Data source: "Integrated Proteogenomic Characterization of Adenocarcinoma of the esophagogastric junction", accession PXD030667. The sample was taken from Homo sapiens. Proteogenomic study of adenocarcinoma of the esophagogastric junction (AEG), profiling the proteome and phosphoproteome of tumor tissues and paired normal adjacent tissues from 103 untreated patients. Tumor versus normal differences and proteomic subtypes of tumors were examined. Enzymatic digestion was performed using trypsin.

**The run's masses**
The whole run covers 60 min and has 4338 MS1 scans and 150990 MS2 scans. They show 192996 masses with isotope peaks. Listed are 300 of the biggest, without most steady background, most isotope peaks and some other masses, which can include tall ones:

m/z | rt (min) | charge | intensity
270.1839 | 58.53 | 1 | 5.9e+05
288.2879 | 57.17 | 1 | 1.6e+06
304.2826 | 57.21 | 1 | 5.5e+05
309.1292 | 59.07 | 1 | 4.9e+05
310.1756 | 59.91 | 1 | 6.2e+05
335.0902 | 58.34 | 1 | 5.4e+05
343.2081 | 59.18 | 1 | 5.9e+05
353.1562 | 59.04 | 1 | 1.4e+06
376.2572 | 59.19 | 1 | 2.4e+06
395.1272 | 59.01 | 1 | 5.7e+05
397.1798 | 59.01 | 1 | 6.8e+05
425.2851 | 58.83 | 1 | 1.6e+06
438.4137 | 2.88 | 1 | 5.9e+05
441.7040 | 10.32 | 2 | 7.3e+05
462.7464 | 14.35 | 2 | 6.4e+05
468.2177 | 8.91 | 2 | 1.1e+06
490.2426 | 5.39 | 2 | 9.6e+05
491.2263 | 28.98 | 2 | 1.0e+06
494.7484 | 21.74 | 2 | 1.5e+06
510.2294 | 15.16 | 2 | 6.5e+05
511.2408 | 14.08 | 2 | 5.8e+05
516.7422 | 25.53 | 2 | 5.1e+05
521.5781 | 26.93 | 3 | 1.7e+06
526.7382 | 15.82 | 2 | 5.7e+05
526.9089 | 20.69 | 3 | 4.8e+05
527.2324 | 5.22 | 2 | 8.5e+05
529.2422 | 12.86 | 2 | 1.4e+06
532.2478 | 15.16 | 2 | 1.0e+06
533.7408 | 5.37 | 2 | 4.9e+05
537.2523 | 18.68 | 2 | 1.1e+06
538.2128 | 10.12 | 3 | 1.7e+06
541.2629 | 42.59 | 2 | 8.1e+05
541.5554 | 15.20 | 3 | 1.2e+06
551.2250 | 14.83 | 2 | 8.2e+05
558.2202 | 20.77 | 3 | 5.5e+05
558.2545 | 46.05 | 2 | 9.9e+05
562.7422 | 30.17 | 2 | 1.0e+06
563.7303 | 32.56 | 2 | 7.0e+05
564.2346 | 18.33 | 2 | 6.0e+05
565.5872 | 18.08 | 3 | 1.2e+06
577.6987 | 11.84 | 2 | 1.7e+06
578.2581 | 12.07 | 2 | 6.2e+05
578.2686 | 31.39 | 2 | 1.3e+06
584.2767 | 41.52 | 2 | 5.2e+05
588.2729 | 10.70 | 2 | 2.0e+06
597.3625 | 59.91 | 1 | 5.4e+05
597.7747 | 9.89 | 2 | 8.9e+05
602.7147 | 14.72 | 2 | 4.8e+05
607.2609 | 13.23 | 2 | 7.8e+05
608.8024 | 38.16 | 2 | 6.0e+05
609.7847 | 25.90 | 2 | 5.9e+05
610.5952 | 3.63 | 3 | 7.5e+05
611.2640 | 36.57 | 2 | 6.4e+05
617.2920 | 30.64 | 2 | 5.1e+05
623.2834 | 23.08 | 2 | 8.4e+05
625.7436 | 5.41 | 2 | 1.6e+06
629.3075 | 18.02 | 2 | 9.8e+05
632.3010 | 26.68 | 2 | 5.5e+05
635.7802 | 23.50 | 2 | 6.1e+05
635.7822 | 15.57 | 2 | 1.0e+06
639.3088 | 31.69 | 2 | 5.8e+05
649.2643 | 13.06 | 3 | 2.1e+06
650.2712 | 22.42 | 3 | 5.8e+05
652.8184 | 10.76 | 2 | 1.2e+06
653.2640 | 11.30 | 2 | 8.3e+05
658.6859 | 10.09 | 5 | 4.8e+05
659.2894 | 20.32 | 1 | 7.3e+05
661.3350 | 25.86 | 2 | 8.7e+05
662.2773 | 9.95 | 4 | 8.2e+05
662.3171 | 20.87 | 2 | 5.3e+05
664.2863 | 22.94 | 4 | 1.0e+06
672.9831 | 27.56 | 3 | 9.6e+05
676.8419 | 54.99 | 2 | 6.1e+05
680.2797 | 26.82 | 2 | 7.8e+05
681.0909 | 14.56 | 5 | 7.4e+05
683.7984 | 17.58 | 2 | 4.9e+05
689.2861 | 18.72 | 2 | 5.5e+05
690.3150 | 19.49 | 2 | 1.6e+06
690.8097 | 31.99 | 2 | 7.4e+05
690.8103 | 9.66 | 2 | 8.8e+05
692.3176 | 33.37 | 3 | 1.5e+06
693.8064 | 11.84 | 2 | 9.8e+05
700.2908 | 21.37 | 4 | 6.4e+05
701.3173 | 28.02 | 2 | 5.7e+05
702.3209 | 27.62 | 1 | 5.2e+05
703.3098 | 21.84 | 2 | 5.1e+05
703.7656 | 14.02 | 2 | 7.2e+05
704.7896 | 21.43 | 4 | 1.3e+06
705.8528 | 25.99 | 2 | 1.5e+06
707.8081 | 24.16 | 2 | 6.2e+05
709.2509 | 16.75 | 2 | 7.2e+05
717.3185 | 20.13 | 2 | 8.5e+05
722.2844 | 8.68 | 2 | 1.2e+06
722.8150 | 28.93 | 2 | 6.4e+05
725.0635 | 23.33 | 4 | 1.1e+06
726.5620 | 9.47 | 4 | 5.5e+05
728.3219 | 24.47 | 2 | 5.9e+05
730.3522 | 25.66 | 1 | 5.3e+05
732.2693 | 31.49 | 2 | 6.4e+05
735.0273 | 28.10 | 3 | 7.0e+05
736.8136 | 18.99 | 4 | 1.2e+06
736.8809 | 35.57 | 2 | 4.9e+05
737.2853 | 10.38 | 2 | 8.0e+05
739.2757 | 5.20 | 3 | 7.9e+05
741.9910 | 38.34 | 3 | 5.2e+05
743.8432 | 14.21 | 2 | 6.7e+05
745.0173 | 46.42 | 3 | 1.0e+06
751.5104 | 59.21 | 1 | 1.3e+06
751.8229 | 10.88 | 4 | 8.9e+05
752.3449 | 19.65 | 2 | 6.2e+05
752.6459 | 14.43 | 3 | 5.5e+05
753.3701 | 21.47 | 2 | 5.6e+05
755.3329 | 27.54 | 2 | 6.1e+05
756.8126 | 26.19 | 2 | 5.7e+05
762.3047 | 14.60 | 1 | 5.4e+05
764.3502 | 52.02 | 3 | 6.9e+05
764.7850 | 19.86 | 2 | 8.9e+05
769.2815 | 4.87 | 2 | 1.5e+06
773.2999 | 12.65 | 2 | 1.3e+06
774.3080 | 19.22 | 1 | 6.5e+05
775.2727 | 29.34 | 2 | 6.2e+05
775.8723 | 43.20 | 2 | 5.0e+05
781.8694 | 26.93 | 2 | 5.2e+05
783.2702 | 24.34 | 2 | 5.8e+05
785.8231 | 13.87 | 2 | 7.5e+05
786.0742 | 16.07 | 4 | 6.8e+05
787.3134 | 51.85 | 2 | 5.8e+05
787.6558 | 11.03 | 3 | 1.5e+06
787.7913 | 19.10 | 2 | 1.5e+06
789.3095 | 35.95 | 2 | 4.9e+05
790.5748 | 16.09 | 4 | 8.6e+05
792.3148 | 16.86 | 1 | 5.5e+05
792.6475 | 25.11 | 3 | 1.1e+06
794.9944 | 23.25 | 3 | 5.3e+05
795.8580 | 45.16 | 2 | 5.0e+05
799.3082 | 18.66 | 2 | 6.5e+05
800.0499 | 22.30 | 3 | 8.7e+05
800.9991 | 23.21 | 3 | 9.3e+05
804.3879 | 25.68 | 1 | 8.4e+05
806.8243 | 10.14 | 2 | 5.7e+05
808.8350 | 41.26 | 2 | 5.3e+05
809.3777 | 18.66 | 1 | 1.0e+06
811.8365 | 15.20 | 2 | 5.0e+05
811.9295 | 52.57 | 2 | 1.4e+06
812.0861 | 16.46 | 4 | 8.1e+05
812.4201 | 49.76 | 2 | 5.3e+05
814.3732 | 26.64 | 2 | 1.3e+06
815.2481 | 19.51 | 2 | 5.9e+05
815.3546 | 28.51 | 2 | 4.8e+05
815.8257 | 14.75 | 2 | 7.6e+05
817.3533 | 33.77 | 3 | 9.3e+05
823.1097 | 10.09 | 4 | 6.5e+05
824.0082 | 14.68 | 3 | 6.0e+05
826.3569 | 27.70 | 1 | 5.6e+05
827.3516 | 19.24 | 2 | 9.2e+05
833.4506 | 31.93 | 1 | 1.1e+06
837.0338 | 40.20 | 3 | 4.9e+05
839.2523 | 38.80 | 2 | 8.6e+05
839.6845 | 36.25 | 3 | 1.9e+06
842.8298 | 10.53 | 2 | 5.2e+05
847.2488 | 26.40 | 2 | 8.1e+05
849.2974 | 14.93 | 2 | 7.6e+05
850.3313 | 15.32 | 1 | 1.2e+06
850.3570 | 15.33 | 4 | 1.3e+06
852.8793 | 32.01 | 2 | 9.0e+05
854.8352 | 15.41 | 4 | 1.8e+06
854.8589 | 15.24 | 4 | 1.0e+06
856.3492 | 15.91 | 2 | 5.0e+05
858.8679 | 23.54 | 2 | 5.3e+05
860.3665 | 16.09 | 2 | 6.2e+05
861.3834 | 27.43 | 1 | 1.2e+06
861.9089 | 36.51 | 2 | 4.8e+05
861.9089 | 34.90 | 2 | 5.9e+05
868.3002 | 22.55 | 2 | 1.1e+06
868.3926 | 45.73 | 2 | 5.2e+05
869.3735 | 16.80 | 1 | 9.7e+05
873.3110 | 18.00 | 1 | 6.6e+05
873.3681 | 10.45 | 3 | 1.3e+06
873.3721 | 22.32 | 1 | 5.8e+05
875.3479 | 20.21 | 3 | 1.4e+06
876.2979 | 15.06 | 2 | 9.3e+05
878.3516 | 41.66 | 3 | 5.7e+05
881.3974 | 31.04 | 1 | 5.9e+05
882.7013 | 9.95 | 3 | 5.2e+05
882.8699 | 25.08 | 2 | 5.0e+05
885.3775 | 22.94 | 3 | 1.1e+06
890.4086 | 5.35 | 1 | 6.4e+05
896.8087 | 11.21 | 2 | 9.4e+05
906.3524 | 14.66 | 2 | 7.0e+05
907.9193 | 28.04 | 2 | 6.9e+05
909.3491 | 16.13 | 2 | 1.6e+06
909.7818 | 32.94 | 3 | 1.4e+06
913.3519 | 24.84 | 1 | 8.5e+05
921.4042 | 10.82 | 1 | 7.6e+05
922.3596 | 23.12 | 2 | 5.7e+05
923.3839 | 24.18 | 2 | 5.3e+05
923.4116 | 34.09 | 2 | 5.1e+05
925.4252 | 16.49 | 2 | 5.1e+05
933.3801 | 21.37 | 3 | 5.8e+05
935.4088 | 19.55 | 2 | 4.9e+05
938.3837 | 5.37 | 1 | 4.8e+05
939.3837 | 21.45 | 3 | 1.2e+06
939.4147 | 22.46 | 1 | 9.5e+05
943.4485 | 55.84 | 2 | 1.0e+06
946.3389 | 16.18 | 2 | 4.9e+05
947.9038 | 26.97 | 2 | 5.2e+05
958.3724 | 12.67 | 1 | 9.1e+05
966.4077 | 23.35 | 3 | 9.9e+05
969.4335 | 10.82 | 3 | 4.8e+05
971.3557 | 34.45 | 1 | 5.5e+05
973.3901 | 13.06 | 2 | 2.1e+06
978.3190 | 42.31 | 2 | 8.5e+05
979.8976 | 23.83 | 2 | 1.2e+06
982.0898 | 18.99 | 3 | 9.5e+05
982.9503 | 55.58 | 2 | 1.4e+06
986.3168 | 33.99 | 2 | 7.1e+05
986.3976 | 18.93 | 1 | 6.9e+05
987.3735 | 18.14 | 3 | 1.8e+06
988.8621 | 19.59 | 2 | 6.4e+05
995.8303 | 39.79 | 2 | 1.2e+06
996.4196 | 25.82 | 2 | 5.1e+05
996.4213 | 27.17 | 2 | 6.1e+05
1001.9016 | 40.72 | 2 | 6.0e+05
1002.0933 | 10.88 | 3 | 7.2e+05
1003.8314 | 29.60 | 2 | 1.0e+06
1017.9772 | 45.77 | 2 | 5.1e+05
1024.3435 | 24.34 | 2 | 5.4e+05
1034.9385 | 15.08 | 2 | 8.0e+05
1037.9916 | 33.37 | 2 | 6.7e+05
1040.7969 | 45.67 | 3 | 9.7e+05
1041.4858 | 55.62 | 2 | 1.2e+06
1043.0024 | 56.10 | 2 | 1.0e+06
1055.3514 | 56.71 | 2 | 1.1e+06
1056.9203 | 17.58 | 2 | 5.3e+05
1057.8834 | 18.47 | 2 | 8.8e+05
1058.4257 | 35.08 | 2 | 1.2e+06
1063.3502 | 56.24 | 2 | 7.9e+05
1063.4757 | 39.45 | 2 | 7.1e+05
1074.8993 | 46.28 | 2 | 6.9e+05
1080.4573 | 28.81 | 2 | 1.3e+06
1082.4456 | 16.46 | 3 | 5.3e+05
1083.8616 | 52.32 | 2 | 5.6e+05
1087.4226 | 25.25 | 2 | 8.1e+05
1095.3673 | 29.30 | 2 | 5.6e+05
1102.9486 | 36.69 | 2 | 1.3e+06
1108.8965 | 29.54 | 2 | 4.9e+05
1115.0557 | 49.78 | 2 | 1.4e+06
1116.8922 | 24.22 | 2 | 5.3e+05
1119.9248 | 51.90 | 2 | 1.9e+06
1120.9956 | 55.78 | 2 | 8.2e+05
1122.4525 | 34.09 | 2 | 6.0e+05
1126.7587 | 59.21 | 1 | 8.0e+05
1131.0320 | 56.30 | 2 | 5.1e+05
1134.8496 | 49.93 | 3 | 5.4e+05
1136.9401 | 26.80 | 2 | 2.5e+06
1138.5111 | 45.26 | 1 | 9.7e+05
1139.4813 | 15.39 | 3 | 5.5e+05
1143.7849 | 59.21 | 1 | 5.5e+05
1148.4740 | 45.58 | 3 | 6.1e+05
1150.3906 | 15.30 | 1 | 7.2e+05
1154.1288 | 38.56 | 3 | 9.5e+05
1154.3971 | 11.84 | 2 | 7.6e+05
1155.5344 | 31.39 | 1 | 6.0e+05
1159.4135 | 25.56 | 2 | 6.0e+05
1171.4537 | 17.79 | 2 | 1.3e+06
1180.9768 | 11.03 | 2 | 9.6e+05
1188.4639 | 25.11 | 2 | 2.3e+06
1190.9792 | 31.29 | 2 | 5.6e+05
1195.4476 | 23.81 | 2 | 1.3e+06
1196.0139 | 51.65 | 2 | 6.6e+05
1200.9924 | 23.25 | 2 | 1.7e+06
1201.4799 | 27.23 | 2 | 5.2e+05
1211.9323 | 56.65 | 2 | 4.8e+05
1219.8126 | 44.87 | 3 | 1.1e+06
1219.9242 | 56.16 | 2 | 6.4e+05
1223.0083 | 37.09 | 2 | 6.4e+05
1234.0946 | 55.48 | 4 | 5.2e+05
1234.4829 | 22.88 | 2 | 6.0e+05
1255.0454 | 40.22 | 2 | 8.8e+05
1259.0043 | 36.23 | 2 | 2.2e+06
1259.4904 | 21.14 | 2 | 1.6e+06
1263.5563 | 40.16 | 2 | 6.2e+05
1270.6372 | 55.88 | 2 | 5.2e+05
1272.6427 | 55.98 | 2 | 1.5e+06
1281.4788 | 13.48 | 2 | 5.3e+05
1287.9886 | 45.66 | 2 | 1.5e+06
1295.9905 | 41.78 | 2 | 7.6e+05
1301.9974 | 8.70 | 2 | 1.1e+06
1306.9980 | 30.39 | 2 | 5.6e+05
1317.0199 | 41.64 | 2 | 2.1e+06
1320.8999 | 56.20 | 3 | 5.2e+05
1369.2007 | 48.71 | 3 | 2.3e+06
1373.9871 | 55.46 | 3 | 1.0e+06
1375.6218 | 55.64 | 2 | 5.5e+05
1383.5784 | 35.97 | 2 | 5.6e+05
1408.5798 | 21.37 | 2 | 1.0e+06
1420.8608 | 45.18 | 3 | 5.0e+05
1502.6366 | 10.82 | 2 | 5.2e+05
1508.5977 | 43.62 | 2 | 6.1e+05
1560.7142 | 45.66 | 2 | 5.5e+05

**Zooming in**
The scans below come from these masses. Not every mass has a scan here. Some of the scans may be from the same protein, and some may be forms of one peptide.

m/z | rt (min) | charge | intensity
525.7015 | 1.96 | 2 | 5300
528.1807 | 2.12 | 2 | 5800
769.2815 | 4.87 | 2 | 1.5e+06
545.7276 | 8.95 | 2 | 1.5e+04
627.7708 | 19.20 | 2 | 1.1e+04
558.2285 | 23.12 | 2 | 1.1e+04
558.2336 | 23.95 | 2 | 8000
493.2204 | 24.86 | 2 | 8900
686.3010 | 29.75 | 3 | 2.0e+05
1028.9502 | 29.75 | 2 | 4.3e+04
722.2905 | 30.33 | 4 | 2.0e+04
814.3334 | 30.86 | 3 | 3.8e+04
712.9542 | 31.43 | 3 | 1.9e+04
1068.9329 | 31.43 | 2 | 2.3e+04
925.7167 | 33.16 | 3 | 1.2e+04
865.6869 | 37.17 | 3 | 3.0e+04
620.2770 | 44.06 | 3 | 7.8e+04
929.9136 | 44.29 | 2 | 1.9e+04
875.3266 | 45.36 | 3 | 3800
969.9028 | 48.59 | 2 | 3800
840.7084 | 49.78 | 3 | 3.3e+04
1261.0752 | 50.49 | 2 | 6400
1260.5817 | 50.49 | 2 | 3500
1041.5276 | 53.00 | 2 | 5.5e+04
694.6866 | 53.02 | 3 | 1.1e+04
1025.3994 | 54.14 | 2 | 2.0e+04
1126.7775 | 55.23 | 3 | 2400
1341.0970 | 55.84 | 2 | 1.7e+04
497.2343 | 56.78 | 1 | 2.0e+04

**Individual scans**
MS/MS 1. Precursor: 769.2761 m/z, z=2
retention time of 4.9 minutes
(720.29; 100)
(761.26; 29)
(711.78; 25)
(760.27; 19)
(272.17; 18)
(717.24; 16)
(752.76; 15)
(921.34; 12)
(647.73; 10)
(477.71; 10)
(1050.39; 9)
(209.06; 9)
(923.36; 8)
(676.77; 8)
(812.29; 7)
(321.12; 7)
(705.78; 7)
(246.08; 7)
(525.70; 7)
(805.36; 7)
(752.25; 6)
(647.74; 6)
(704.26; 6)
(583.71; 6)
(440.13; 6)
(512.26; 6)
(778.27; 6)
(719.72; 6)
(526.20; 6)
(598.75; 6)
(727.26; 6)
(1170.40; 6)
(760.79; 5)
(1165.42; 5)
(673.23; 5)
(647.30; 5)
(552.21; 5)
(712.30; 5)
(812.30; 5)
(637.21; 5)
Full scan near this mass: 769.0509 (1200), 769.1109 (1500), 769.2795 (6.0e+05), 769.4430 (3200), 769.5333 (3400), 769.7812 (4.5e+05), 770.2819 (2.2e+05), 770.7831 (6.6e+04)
Shortlist: {"NEEDEGHSNSS(+79.97)PR": 0.85, "NEEDEGHSNS(+79.97)SPR": 0.10}
The peaks do not settle the modification site.
From: Heterogeneous nuclear ribonucleoprotein D0 (HNRNPD, Q14103)
Peak assignments (best match): y2 272.17, y9++ 525.70, y4 526.20, y11-H3PO4++ 598.75, y11++ 647.74, b12-H2O++ 673.23, precursor-H3PO4++ 720.29, precursor-H2O++ 760.27, y8 921.34, y9 1050.39, y10 1165.42

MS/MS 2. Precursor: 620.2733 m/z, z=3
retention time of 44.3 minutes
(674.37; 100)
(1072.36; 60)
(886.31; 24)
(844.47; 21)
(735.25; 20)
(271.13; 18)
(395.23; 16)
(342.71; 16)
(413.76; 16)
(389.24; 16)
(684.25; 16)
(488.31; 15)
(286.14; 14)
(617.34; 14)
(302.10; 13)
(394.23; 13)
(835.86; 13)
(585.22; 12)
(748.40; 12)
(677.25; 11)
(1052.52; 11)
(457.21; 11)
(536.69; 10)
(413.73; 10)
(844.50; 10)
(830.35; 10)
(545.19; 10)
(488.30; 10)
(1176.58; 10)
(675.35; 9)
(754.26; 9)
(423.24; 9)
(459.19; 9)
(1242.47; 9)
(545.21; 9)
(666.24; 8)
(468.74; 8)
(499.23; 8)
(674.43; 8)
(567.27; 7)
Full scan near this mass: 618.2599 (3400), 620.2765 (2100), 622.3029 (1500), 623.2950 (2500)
Shortlist: {"RSS(+79.97)WSSDEGIGEVLEK": 0.45, "RS(+79.97)SWSSDEGIGEVLEK": 0.40, "RSSWS(+79.97)SDEGIGEVLEK": 0.05}
The peaks do not settle the modification site.
From: Transmembrane protein 94 (TMEM94, Q12767)
Peak assignments (best match): internal GEV 286.14, internal DEG 302.10, y3 389.24, y7++ 394.23, y8-H2O++ 413.73, b8-H3PO4++ 459.19, y4 488.31, b4-H3PO4 499.23, b9++ 536.69, y5 617.34, b5-H2O 666.24, y6 674.37, b12-H2O++ 677.25, b5 684.25, b6-NH3 754.26, y8 844.47, b7 886.31, b9 1072.36, b11 1242.47

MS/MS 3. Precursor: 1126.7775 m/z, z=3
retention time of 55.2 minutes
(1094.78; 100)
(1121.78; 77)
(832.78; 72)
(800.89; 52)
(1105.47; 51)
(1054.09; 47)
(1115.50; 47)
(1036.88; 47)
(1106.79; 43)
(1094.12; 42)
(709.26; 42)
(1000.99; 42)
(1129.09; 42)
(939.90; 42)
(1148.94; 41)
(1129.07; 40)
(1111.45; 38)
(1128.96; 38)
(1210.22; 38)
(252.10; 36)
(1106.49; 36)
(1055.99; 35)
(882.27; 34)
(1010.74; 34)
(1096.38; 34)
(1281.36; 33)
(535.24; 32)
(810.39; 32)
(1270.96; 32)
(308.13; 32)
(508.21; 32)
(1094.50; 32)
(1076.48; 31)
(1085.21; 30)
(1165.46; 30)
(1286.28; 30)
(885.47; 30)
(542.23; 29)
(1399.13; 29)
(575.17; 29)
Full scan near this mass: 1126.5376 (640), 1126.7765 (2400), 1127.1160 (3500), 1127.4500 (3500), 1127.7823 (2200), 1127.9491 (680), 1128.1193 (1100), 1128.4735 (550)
Shortlist: {"GYSS(+79.97)LDQS(+79.97)PDEKPLVALDTDSDDDFDMSR": 0.10, "GYSSLDQSPDEKPLVALDT(+79.97)DS(+79.97)DDDFDMSR": 0.10, "GYSSLDQS(+79.97)PDEKPLVALDT(+79.97)DSDDDFDMSR": 0.10, "GYSSLDQS(+79.97)PDEKPLVALDTDS(+79.97)DDDFDMSR": 0.10, "other": 0.60}
The peaks do not settle the modification site.
From: Protein FAM219A (FAM219A, Q8IW50), if the peptide is right
Peak assignments (best match): b3 308.13, y4 508.21, y19-NH3++ 1076.48, precursor-H3PO4+++ 1094.12

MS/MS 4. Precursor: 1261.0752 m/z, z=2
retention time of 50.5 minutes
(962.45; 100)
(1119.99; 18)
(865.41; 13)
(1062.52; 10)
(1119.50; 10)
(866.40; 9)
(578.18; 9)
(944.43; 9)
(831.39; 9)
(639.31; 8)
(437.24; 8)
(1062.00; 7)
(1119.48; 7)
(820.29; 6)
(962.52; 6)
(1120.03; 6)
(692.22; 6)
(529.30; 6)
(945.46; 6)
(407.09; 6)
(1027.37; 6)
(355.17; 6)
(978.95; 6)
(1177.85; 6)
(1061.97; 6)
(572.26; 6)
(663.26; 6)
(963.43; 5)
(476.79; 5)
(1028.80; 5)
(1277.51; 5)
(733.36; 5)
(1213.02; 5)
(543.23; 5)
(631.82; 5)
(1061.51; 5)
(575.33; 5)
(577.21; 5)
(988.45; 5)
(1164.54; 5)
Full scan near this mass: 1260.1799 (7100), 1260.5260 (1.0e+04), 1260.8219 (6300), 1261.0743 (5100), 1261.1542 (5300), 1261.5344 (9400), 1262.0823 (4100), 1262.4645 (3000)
Shortlist: {"GLIPSS(+79.97)PQN(+0.98)EPTASVPPESDVYR": 0.35, "GLIPSSPQNEPTAS(+79.97)VPPESDVYR via the M+1 peak": 0.25, "GLIPSSPQNEPT(+79.97)ASVPPESDVYR via the M+1 peak": 0.10, "GLIPSS(+79.97)PQ(+0.98)NEPTASVPPESDVYR": 0.05, "other": 0.25}
From: Isoform 2 of PDZ and LIM domain protein 3 (PDLIM3, Q53GG5-2), if the peptide is right
Peak assignments (best match): y3 437.24, y5 639.31, y15++ 831.39, y7 865.41, y8-H2O 944.43, y8 962.45, y9 1061.51, y19-H2O++ 1061.97, y20++ 1119.48

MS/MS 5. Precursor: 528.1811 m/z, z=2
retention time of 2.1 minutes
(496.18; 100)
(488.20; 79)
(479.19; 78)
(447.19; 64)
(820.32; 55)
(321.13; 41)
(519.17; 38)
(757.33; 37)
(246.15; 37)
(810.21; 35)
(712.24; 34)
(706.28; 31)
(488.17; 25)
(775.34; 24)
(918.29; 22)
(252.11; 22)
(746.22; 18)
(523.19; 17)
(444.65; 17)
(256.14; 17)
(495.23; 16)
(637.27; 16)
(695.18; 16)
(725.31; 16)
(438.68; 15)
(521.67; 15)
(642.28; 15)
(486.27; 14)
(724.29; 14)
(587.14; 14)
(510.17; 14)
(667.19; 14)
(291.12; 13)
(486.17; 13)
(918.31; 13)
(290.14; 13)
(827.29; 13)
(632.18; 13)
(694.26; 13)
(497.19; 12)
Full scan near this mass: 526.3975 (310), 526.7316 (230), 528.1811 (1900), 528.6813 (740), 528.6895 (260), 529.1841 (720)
Shortlist: {"HNS(+79.97)M(+15.99)EDAR": 0.99}
From: Intraflagellar transport protein 140 homolog (IFT140, Q96RY7)
Peak assignments: y2 246.15, b2 252.11, b3-H3PO4 321.13, precursor-H3PO4++ 479.19, precursor-CH4SO++ 496.18, precursor-H2O++ 519.17, a5 667.19, b5 695.18, y6-H3PO4 706.28, b6-H3PO4 712.24, b6 810.21, y7-H3PO4 820.32, y7 918.31

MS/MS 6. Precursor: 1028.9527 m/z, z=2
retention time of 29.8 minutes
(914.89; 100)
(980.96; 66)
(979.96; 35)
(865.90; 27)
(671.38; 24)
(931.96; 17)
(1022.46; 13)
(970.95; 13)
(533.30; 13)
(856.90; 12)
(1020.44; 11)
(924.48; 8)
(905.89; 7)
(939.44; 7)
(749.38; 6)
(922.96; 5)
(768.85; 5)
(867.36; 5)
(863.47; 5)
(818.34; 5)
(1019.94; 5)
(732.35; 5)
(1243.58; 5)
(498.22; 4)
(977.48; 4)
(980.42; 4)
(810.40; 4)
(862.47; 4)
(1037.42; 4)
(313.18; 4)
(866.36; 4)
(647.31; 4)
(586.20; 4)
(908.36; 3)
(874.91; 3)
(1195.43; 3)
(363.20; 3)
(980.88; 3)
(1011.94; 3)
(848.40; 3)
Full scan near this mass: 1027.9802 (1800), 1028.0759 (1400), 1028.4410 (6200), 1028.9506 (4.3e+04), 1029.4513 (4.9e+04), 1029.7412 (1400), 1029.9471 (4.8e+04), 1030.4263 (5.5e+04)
Shortlist: {"VEPPHSS(+79.97)HEDLTDGLSTR": 0.90, "VEPPHS(+79.97)SHEDLTDGLSTR": 0.05}
The peaks do not settle the modification site.
From: Transmembrane protein 94 (TMEM94, Q12767)
Peak assignments (best match): y3 363.20, y5 533.30, internal PPHSS(+79.97) 586.20, b6 647.31, y7-NH3 732.35, y7 749.38, y14-H3PO4++ 768.85, y8 862.47, y16-H3PO4++ 865.90, y15++ 866.36, y16-H2O++ 905.89, y16++ 914.89, y9 977.48, precursor-H3PO4++ 979.96, precursor-H2O++ 1019.94, precursor-NH3++ 1020.44, b10 1195.43, y11 1243.58

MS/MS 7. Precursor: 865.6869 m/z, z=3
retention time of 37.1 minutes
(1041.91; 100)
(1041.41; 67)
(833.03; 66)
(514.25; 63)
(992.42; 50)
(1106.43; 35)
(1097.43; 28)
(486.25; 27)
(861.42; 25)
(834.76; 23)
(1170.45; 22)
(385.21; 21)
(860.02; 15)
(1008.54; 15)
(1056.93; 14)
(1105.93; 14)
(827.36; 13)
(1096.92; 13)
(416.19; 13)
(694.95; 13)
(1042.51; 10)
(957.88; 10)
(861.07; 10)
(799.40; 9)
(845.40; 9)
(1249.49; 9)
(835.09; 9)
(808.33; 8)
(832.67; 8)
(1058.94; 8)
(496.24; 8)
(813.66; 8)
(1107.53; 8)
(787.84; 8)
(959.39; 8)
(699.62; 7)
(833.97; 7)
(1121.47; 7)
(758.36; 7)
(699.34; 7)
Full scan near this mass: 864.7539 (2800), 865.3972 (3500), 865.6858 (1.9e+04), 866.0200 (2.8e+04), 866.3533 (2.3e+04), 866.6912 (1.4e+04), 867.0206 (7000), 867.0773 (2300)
Shortlist: {"VGVEEPS(+79.97)EEDQNEHHWQYFR": 0.60, "other": 0.40}
From: Sodium/hydrogen exchanger 7 (SLC9A7, Q96T83), if the peptide is right
Peak assignments: b4 385.21, a5 486.25, b5-H2O 496.24, b5 514.25, y5 799.40, y18+++ 813.66, y19+++ 832.67, precursor-H3PO4+++ 833.03, precursor-NH3+++ 860.02, y15-H3PO4++ 992.42, y15++ 1041.41, y15++ iso1 1041.91, y16-H3PO4++ 1056.93, y16-H2O++ 1096.92, y16-NH3++ 1097.43, y16++ 1105.93, y16++ iso1 1106.43, y17-H3PO4++ 1121.47, y17++ 1170.45

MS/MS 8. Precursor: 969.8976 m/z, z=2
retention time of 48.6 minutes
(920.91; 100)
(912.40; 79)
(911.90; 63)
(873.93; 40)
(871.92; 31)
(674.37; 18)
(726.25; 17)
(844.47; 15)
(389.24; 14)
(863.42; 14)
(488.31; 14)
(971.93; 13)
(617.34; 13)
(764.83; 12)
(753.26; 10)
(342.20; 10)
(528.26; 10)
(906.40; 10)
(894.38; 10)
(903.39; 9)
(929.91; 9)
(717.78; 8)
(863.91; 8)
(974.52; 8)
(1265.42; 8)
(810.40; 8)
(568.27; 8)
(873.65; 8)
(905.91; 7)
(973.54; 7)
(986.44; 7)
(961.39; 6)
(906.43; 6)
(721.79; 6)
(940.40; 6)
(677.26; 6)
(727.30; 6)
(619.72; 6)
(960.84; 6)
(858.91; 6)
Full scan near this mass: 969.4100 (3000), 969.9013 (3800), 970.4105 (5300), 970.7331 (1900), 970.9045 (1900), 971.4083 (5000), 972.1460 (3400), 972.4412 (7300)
Shortlist: {"RSS(+79.97)WSS(+79.97)DEGIGEVLEK": 0.30, "RS(+79.97)SWSS(+79.97)DEGIGEVLEK": 0.20, "RSSWS(+79.97)S(+79.97)DEGIGEVLEK": 0.15, "RSS(+79.97)WS(+79.97)SDEGIGEVLEK": 0.10, "other": 0.25}
The peaks do not settle the modification site.
From: Transmembrane protein 94 (TMEM94, Q12767), if the peptide is right
Peak assignments (best match): y3 389.24, y4 488.31, y5 617.34, y6 674.37, b12-H3PO4++ 677.26, b12++ 726.25, b6-H3PO4 753.26, y13++ 764.83, y8 844.47, precursor-H3PO4++ 920.91, precursor-NH3++ 961.39, b10 1265.42

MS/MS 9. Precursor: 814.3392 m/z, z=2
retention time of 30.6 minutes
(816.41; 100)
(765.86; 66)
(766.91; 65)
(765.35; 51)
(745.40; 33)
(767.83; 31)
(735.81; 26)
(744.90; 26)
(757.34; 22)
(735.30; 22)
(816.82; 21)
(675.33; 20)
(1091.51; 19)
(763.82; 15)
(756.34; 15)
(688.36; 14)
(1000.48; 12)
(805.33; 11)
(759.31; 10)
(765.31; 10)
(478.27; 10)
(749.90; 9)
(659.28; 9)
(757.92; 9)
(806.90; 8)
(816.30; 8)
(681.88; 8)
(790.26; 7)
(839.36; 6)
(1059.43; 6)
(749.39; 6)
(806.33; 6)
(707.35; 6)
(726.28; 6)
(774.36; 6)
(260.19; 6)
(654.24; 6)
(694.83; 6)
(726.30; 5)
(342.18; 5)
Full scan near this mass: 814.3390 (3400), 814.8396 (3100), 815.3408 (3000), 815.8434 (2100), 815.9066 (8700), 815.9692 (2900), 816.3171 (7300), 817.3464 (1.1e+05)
Shortlist: {"TGPNS(+79.97)PDTANDGFVR": 0.70, "other": 0.30}
From: Heterogeneous nuclear ribonucleoprotein H (HNRNPH1, P31943) (or a close relative), if the peptide is right
Peak assignments: y4 478.27, y6 707.35, y13-H2O++ 726.30, y13++ 735.30, y13++ iso1 735.81, y14++ 763.82, precursor-H3PO4++ 765.35, precursor-H3PO4++ iso1 765.86, precursor-H2O++ 805.33, y10 1091.51

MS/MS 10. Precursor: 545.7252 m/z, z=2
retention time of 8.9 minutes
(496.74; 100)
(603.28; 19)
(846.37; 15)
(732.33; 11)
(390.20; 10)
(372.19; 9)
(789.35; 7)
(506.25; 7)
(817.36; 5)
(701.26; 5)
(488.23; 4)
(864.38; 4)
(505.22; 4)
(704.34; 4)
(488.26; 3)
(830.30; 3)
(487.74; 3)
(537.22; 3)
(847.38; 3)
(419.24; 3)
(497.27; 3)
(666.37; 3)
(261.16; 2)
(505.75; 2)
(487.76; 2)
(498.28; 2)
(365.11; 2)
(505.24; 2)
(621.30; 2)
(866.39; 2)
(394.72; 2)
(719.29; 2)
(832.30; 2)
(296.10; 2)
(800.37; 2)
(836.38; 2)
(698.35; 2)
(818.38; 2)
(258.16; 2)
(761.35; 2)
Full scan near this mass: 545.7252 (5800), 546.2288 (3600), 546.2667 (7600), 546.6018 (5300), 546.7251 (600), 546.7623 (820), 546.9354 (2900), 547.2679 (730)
Shortlist: {"RVYS(+79.97)DEGGK": 0.99}
From: VPS9 domain-containing protein 1 (VPS9D1, Q9Y2B5)
Peak assignments: y3 261.16, y4-H2O 372.19, y4 390.20, b3 419.24, b4-H3PO4 488.26, precursor-H3PO4++ 496.74, y5 505.22, precursor-NH3++ 537.22, b5-H3PO4 603.28, b5 701.26, b6-H3PO4 732.33, b7-H3PO4 789.35, b6 830.30, y8-H3PO4 836.38, b8-H3PO4 846.37

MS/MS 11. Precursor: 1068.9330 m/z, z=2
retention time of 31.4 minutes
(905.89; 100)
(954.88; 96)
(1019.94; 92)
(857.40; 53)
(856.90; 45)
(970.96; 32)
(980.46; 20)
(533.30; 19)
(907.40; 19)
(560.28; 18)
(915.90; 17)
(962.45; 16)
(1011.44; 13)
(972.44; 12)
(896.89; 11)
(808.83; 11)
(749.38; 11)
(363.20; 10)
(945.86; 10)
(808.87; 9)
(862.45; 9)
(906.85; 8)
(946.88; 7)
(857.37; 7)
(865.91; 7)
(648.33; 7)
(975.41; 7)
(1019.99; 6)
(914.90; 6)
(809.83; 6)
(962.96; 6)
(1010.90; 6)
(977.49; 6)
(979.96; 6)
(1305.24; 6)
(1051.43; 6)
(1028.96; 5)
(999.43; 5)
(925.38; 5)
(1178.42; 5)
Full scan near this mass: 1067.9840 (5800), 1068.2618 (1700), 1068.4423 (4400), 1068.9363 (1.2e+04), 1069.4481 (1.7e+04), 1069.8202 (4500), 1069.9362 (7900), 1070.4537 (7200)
Relative to scan 6, the neutral mass is about 79.96 Da heavier. Shared peaks include scan 6's y3, y5, y7, y8 and y9. Moved by the same mass, divided by the ion's charge: scan 6's y16++ to 954.88.
Shortlist: {"VEPPHS(+79.97)S(+79.97)HEDLTDGLSTR": 0.99}
From: Transmembrane protein 94 (TMEM94, Q12767)
Peak assignments: y3 363.20, y5 533.30, b5 560.28, y6 648.33, y7 749.38, y14-H3PO4++ 808.83, y15-H3PO4++ 857.37, y8 862.45, y16-H3PO4++ 905.89, y16-H2O++ 945.86, y16++ 954.88, y9 977.49, y17-NH3++ 1010.90, precursor-H3PO4++ 1019.94

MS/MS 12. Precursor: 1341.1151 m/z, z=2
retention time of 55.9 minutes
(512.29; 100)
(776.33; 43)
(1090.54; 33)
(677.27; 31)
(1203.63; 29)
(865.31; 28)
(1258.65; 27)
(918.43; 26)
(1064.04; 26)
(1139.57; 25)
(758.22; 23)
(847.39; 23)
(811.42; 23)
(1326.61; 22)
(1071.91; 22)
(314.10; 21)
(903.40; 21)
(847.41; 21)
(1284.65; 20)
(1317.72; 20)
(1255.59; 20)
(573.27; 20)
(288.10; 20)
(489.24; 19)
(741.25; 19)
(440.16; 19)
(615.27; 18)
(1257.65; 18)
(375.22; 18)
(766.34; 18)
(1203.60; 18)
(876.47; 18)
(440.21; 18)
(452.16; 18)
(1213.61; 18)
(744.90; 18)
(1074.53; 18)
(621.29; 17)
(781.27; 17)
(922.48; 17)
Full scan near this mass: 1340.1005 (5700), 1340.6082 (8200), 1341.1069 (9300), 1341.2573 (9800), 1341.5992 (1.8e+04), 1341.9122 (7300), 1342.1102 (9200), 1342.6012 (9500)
Shortlist: {"(+42.01)-MNTSPGTVGS(+79.97)DPVILATAGYDHTVR": 0.35, "(+42.01)-MNTS(+79.97)PGTVGSDPVILATAGYDHTVR": 0.30, "(+42.01)-MNT(+79.97)SPGTVGSDPVILATAGYDHTVR": 0.10, "(+42.01)-MNTSPGT(+79.97)VGSDPVILATAGYDHTVR": 0.05}
The peaks do not settle the modification site.
From: Target of rapamycin complex subunit LST8 (MLST8, Q9BVC4)
Peak assignments (best match): b2 288.10, y4 512.29, y7 847.41, y8 918.43, y10 1090.54, y11 1203.60

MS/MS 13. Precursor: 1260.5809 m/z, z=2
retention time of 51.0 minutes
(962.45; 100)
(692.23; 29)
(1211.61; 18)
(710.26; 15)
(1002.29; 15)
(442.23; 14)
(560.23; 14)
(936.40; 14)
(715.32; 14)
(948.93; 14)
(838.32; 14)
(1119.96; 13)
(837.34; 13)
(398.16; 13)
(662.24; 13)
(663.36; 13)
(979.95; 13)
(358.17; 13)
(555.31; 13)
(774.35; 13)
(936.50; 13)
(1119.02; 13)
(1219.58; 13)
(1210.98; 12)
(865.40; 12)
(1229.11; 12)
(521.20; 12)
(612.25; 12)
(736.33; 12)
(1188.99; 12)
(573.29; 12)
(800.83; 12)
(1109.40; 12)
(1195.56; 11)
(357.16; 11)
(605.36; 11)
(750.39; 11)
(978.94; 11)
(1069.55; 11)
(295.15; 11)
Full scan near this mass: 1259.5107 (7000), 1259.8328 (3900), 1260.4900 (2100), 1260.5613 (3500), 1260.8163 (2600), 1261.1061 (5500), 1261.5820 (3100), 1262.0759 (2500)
Shortlist: {"GLIPSSPQNEPT(+79.97)ASVPPESDVYR": 0.25, "GLIPSSPQNEPTAS(+79.97)VPPESDVYR": 0.20, "GLIPSS(+79.97)PQNEPTASVPPESDVYR": 0.15, "other": 0.40}
The peaks do not settle the modification site.
From: Isoform 2 of PDZ and LIM domain protein 3 (PDLIM3, Q53GG5-2), if the peptide is right
Peak assignments (best match): b6 555.31, y7 865.40, y8 962.45, precursor-H3PO4++ 1211.61, y11 1219.58

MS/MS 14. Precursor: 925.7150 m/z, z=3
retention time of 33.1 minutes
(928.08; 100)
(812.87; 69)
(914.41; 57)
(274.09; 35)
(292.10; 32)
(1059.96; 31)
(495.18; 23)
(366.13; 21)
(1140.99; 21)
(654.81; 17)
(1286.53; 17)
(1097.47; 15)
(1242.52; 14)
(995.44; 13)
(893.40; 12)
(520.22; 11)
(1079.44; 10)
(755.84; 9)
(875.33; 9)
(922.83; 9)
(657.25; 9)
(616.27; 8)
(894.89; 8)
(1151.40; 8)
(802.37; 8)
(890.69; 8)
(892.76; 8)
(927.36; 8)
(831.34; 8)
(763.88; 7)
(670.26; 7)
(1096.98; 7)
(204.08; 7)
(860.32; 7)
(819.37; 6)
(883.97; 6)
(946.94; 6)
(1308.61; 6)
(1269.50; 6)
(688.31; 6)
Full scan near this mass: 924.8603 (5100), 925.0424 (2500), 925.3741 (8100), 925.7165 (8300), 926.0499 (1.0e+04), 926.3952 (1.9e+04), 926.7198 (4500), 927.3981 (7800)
Shortlist: no peptide assigned

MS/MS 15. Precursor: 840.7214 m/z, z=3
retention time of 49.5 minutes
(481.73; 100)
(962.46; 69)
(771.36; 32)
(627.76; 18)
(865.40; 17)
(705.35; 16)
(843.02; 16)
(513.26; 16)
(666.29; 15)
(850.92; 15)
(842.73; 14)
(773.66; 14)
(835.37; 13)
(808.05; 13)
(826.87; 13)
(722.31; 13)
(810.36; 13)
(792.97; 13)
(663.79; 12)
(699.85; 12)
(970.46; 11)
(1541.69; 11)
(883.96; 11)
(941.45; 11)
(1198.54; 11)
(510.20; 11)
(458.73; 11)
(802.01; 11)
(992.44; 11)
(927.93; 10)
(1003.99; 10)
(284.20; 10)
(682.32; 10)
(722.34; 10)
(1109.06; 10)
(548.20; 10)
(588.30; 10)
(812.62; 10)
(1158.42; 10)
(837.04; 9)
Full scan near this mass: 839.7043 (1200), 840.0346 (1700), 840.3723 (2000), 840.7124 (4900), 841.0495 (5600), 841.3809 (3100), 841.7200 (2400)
Shortlist: {"GLIPSS(+79.97)PQNEPTASVPPESDVYR": 0.25, "GLIPSSPQNEPTAS(+79.97)VPPESDVYR": 0.20, "GLIPSSPQNEPT(+79.97)ASVPPESDVYR": 0.05, "GLIPS(+79.97)SPQNEPTASVPPESDVYR": 0.05, "other": 0.45}
The peaks do not settle the modification site.
From: Isoform 2 of PDZ and LIM domain protein 3 (PDLIM3, Q53GG5-2), if the peptide is right
Peak assignments (best match): b3 284.20, y8++ 481.73, y7 865.40, y8 962.46, b15-NH3 1541.69

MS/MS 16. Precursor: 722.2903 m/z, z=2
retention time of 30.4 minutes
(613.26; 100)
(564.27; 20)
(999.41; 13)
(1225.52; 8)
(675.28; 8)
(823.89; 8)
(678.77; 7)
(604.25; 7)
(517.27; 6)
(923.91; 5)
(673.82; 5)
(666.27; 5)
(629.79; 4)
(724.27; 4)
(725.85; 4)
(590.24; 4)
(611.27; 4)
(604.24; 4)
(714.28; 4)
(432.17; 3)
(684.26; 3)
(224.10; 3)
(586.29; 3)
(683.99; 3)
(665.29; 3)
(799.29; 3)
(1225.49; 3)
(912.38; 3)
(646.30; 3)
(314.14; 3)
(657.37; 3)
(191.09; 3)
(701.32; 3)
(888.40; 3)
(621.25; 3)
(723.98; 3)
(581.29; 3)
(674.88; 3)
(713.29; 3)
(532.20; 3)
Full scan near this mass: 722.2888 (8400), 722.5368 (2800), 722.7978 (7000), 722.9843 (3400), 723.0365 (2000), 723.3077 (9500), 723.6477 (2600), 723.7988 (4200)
Shortlist: {"SMPESLDS(+79.97)PTSGR": 0.98}
From: PDZ and LIM domain protein 5 (PDLIM5, Q96HC4)
Peak assignments: a2 191.09, y5 517.27, b5 532.20, y11-H3PO4++ 564.27, y6-H3PO4 586.29, y11-H2O++ 604.25, y11++ 613.26, y12-H3PO4++ 629.79, y6-H2O 666.27, y12++ 678.77, y6 684.26, y7-H3PO4 701.32, precursor-H2O++ 713.29, y7 799.29, y8 912.38, y9 999.41, y11 1225.52

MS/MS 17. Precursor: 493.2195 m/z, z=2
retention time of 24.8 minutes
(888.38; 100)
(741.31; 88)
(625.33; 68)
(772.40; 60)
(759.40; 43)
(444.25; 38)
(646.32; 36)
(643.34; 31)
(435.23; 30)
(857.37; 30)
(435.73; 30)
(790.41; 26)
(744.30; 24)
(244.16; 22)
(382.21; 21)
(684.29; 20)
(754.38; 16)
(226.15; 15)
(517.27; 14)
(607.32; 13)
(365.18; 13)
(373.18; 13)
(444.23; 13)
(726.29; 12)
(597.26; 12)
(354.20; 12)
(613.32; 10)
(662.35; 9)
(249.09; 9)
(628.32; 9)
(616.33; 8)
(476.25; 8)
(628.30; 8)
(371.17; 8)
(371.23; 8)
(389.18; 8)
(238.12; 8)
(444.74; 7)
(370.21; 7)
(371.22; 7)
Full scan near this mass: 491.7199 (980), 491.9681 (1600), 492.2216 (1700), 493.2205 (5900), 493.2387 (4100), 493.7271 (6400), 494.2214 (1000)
Shortlist: {"PFGSVSS(+79.97)PK": 0.80, "PFGSVS(+79.97)SPK": 0.20}
The peaks do not settle the modification site.
From: PDZ and LIM domain protein 5 (PDLIM5, Q96HC4)
Peak assignments (best match): y2-H2O 226.15, y2 244.16, y7++ 371.17, b4 389.18, precursor-H3PO4++ 444.23, y5 597.26, y7-H3PO4 643.34, y6 684.29, y7 741.31, y8-H3PO4 790.41, y8 888.38

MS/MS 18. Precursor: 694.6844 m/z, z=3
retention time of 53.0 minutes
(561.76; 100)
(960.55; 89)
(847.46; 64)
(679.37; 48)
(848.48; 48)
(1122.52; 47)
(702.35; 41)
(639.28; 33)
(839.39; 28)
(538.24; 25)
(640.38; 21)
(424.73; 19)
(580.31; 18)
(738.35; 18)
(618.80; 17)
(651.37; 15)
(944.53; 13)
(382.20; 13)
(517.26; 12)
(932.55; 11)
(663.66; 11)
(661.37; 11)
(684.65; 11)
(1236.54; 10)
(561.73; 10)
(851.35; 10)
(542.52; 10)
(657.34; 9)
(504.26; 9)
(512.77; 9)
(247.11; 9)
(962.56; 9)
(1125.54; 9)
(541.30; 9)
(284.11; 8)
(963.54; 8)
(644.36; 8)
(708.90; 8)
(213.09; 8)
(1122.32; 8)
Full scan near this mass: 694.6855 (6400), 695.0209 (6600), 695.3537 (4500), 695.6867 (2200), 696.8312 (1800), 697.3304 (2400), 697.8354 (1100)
Shortlist: {"PLSPANVPALPGETVTS(+79.97)PVR": 0.90}
From: MICAL-like protein 2 (MICALL2, Q8IY33)
Peak assignments: y10-H3PO4++ 512.77, y4 538.24, y10++ 561.76, b6 580.31, y5 639.28, y6-H3PO4 640.38, a7 651.37, b7-H2O 661.37, b7 679.37, y13++ 702.35, y6 738.35, y7 839.39, b9 847.46, a10 932.55, b10 960.55, y10 1122.52

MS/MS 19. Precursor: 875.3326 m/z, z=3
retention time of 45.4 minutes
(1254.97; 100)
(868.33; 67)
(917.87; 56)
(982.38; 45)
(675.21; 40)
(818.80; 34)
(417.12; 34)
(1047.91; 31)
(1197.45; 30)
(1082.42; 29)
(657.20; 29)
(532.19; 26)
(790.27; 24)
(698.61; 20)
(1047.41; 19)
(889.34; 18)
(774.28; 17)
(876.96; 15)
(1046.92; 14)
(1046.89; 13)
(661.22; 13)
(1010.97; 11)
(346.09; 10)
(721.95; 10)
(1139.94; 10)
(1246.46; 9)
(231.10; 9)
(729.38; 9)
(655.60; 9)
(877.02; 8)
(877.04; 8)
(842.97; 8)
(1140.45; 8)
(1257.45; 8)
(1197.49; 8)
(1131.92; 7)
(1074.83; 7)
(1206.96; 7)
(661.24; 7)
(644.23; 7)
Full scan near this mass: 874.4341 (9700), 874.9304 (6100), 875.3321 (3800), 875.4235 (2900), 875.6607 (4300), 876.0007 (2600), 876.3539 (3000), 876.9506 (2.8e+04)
Shortlist: {"HNS(+79.97)MEDARELDEEVVEEADDDP": 0.90}
From: Intraflagellar transport protein 140 homolog (IFT140, Q96RY7)
Peak assignments: y2 231.10, internal DDD 346.09, internal ADDD 417.12, y5 532.19, y6 661.22, y7 790.27, b13++ 818.80, b14++ 868.33, y8 889.34, b15++ 917.87, b16++ 982.38, b17++ 1046.92, b18++ 1082.42, b19++ 1139.94, b20++ 1197.45, b10-NH3 1246.46, b21++ 1254.97

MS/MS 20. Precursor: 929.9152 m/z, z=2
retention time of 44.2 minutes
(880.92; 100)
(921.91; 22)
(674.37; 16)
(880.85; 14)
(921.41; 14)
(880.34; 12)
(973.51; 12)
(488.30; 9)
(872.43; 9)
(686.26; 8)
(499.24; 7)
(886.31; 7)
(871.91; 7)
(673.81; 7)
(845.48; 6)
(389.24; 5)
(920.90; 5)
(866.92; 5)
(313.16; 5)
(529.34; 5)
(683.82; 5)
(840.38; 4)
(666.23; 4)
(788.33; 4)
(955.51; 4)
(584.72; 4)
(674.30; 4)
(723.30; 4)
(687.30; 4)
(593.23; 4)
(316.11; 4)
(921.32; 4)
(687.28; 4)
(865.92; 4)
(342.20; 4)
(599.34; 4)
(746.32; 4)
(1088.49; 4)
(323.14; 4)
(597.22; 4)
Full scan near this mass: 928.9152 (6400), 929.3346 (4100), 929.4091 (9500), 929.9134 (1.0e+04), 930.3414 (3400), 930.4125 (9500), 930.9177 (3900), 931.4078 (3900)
Shortlist: {"RSS(+79.97)WSSDEGIGEVLEK": 0.50, "RS(+79.97)SWSSDEGIGEVLEK": 0.40}
The peaks do not settle the modification site.
From: Transmembrane protein 94 (TMEM94, Q12767)
Peak assignments (best match): b3-H3PO4 313.16, internal EVL 342.20, y3 389.24, y4 488.30, b4-H3PO4 499.24, b10++ 593.23, b4 597.22, y5-H2O 599.34, b5-H2O 666.23, y6 674.37, b12++ 686.26, b7-H3PO4 788.33, precursor-H3PO4++ 880.92, b7 886.31, precursor-H2O++ 920.90, y9-H2O 955.51, y9 973.51

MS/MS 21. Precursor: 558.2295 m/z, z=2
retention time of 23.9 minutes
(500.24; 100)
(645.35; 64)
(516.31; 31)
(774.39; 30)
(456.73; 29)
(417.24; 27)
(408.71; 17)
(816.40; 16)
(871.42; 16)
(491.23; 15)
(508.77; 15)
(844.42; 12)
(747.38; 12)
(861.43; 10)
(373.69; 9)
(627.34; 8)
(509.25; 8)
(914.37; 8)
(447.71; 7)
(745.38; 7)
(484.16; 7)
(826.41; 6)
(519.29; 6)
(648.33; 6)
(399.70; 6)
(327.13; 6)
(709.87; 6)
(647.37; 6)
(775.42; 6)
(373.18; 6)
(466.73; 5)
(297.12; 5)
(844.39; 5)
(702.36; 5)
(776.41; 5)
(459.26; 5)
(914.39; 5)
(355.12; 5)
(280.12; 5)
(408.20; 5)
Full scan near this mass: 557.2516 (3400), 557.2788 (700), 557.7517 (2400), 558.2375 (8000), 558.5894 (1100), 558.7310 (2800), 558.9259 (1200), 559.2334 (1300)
Shortlist: {"S(+79.97)SSEEVLER": 0.50, "SS(+79.97)SEEVLER": 0.45}
The peaks do not settle the modification site.
From: Sodium/hydrogen exchanger 7 (SLC9A7, Q96T83)
Peak assignments (best match): y3 417.24, precursor-H3PO4++ 509.25, y4 516.31, y5-H2O 627.34, y5 645.35, y6 774.39, y7-NH3 844.39, y7 861.43

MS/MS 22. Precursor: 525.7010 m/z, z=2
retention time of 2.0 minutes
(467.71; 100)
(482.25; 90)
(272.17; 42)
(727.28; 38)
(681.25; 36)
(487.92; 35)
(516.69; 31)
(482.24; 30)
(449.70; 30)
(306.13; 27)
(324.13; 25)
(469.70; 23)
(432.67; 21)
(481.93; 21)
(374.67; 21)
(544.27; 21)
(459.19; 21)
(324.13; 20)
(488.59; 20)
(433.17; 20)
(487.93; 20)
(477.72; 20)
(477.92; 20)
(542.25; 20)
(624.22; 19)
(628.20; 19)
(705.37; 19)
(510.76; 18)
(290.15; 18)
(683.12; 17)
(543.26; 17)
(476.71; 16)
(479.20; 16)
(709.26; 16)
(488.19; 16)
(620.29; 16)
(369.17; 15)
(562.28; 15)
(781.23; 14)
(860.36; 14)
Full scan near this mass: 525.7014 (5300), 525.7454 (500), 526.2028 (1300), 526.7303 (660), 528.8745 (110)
Shortlist: {"EGHSNSS(+79.97)PR": 0.30, "other": 0.70}
From: Heterogeneous nuclear ribonucleoprotein D0 (HNRNPD, Q14103), if the peptide is right
Peak assignments: y2 272.17, b3-H2O 306.13, b3 324.13, y7++ 432.67, precursor-H3PO4++ 476.71, precursor-H2O++ 516.69, b7-H3PO4 681.25, y6-H2O 709.26, y6 727.28

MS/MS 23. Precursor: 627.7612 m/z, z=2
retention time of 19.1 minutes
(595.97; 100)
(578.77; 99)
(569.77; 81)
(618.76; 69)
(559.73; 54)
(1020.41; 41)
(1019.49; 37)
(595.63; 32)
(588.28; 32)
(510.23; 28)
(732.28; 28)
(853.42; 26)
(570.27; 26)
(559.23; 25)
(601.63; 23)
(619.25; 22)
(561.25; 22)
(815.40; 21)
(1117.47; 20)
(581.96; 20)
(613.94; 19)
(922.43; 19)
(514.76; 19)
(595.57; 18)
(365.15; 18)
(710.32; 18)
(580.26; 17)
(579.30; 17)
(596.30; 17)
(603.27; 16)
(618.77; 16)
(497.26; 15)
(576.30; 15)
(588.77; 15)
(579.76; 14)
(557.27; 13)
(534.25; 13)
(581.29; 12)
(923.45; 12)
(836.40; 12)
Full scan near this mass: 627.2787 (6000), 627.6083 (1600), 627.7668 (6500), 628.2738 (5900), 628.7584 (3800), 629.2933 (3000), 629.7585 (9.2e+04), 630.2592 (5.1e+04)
Shortlist: {"HPS(+79.97)GSNVSFSR": 0.60, "HPSGSNVS(+79.97)FSR": 0.15, "HPSGS(+79.97)NVSFSR": 0.05, "HPSGSNVSFS(+79.97)R": 0.05}
The peaks do not settle the modification site.
From: Transmembrane protein 94 (TMEM94, Q12767)
Peak assignments (best match): y10++ 559.23, precursor-H3PO4++ 578.77, precursor-H2O++ 618.76, precursor-NH3++ 619.25, y8-NH3 836.40, y8 853.42, y9-H3PO4 922.43, y10-H3PO4 1019.49, y9 1020.41, y10 1117.47

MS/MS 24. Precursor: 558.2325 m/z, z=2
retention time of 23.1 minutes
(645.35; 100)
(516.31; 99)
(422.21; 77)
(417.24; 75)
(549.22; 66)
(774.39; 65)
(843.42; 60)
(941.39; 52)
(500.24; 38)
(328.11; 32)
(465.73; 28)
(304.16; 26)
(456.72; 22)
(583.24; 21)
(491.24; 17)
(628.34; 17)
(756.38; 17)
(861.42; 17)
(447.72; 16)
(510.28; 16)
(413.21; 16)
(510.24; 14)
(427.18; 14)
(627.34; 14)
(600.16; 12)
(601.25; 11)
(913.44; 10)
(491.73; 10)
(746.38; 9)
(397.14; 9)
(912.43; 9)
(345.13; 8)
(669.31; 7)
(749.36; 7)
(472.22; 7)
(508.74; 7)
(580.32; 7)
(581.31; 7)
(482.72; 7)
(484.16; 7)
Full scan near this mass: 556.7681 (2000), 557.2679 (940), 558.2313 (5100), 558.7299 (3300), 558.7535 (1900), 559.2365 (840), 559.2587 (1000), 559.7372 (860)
Shortlist: {"SSS(+79.97)EEVLER": 0.98}
From: Sodium/hydrogen exchanger 7 (SLC9A7, Q96T83)
Peak assignments: y2 304.16, y3 417.24, y7-H3PO4++ 422.21, y8-H3PO4++ 465.73, y4 516.31, precursor-H2O++ 549.22, b5 600.16, b6-H3PO4 601.25, y5-H2O 627.34, y5 645.35, y6-H2O 756.38, y6 774.39, y7-H3PO4 843.42, y7 941.39

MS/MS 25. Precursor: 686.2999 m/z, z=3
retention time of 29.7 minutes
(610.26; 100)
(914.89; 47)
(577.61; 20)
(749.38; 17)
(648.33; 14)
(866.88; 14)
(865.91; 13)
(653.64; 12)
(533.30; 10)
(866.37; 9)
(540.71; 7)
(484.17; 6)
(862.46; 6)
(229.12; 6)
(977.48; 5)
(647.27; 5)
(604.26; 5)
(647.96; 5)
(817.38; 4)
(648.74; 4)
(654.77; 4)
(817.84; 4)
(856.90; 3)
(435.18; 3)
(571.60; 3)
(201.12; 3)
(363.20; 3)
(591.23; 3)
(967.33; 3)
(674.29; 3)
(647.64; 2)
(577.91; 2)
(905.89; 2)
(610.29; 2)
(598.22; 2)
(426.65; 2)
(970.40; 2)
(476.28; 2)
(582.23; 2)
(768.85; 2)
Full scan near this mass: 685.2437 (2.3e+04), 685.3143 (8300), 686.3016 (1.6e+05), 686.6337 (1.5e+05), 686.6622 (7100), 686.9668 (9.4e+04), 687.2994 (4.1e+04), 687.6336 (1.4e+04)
Same neutral mass as scan 6, at another charge and at about the same time. Shared peaks include scan 6's y3, y5, y7, y8, y9, y15++ and y16++.
Shortlist: {"VEPPHSS(+79.97)HEDLTDGLSTR": 0.55, "VEPPHS(+79.97)SHEDLTDGLSTR": 0.40}
The peaks do not settle the modification site.
From: Transmembrane protein 94 (TMEM94, Q12767)
Peak assignments (best match): a2 201.12, b2 229.12, y3 363.20, y4 476.28, y5 533.30, b9++ 540.71, y15+++ 577.91, b10++ 598.22, y16+++ 610.26, y6 648.33, precursor-H3PO4+++ 653.64, b11++ 654.77, y7 749.38, y14-H3PO4++ 768.85, y15-H3PO4++ 817.38, y14++ 817.84, y8 862.46, y16-H3PO4++ 865.91, y15++ 866.37, y16-H2O++ 905.89, y16++ 914.89, y17-H2O++ 970.40, y9 977.48

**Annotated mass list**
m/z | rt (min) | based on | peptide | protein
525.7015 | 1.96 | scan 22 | EGHSNSS(+79.97)PR (only a guess) | HNRNPD, if the peptide is right
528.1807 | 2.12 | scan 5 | HNS(+79.97)M(+15.99)EDAR | IFT140
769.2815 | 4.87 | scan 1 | NEEDEGHSNSS(+79.97)PR (site uncertain) | HNRNPD
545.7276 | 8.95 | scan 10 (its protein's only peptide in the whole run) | RVYS(+79.97)DEGGK | VPS9D1 (rests on one peptide)
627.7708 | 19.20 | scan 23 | HPS(+79.97)GSNVSFSR (site uncertain) | TMEM94
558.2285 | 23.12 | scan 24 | SSS(+79.97)EEVLER | SLC9A7
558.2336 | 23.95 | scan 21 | S(+79.97)SSEEVLER (site uncertain) | SLC9A7
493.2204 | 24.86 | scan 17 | PFGSVSS(+79.97)PK (site uncertain) | PDLIM5
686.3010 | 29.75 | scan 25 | VEPPHSS(+79.97)HEDLTDGLSTR (site uncertain) | TMEM94
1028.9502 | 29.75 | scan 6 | VEPPHSS(+79.97)HEDLTDGLSTR (site uncertain) | TMEM94
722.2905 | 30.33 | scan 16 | SMPESLDS(+79.97)PTSGR | PDLIM5
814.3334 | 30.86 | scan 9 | TGPNS(+79.97)PDTANDGFVR (uncertain) | HNRNPH1 (or a close relative), if the peptide is right
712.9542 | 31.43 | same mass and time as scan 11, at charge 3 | VEPPHS(+79.97)S(+79.97)HEDLTDGLSTR | TMEM94
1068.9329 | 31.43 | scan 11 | VEPPHS(+79.97)S(+79.97)HEDLTDGLSTR | TMEM94
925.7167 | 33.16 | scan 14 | no label | -
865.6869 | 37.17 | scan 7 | VGVEEPS(+79.97)EEDQNEHHWQYFR (uncertain) | SLC9A7, if the peptide is right
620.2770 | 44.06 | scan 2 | RSS(+79.97)WSSDEGIGEVLEK (site uncertain) | TMEM94
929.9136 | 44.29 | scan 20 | RSS(+79.97)WSSDEGIGEVLEK (site uncertain) | TMEM94
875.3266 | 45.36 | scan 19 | HNS(+79.97)MEDARELDEEVVEEADDDP | IFT140
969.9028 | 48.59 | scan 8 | RSS(+79.97)WSS(+79.97)DEGIGEVLEK (only a guess) | TMEM94, if the peptide is right
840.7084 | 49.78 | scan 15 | GLIPSS(+79.97)PQNEPTASVPPESDVYR (only a guess) | PDLIM3, if the peptide is right
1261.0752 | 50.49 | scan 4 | GLIPSS(+79.97)PQN(+0.98)EPTASVPPESDVYR (only a guess) | PDLIM3, if the peptide is right
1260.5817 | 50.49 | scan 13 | GLIPSSPQNEPT(+79.97)ASVPPESDVYR (only a guess) | PDLIM3, if the peptide is right
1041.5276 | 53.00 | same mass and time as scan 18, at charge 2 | PLSPANVPALPGETVTS(+79.97)PVR | MICALL2
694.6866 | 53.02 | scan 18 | PLSPANVPALPGETVTS(+79.97)PVR | MICALL2
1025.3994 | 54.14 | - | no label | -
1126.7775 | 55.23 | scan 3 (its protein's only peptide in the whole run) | GYSS(+79.97)LDQS(+79.97)PDEKPLVALDTDSDDDFDMSR (only a guess) | FAM219A, if the peptide is right (rests on one peptide)
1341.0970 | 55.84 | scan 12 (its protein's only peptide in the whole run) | (+42.01)-MNTSPGTVGS(+79.97)DPVILATAGYDHTVR (site uncertain) | MLST8 (rests on one peptide)
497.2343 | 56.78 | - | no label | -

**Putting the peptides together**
- Scans 2, 6, 11, 20, 23 and 25: 3 peptides of Transmembrane protein 94 (TMEM94, Q12767). These scans cover residues 439-456, 511-521 and 796-811 of its 1356 residues. Scan 8 may belong here too.
- Scans 5 and 19: 2 peptides of Intraflagellar transport protein 140 homolog (IFT140, Q96RY7). These scans cover residues 1441-1462 of its 1462 residues.
- Scans 16 and 17: 2 peptides of PDZ and LIM domain protein 5 (PDLIM5, Q96HC4). These scans cover residues 131-139 and 325-337 of its 596 residues.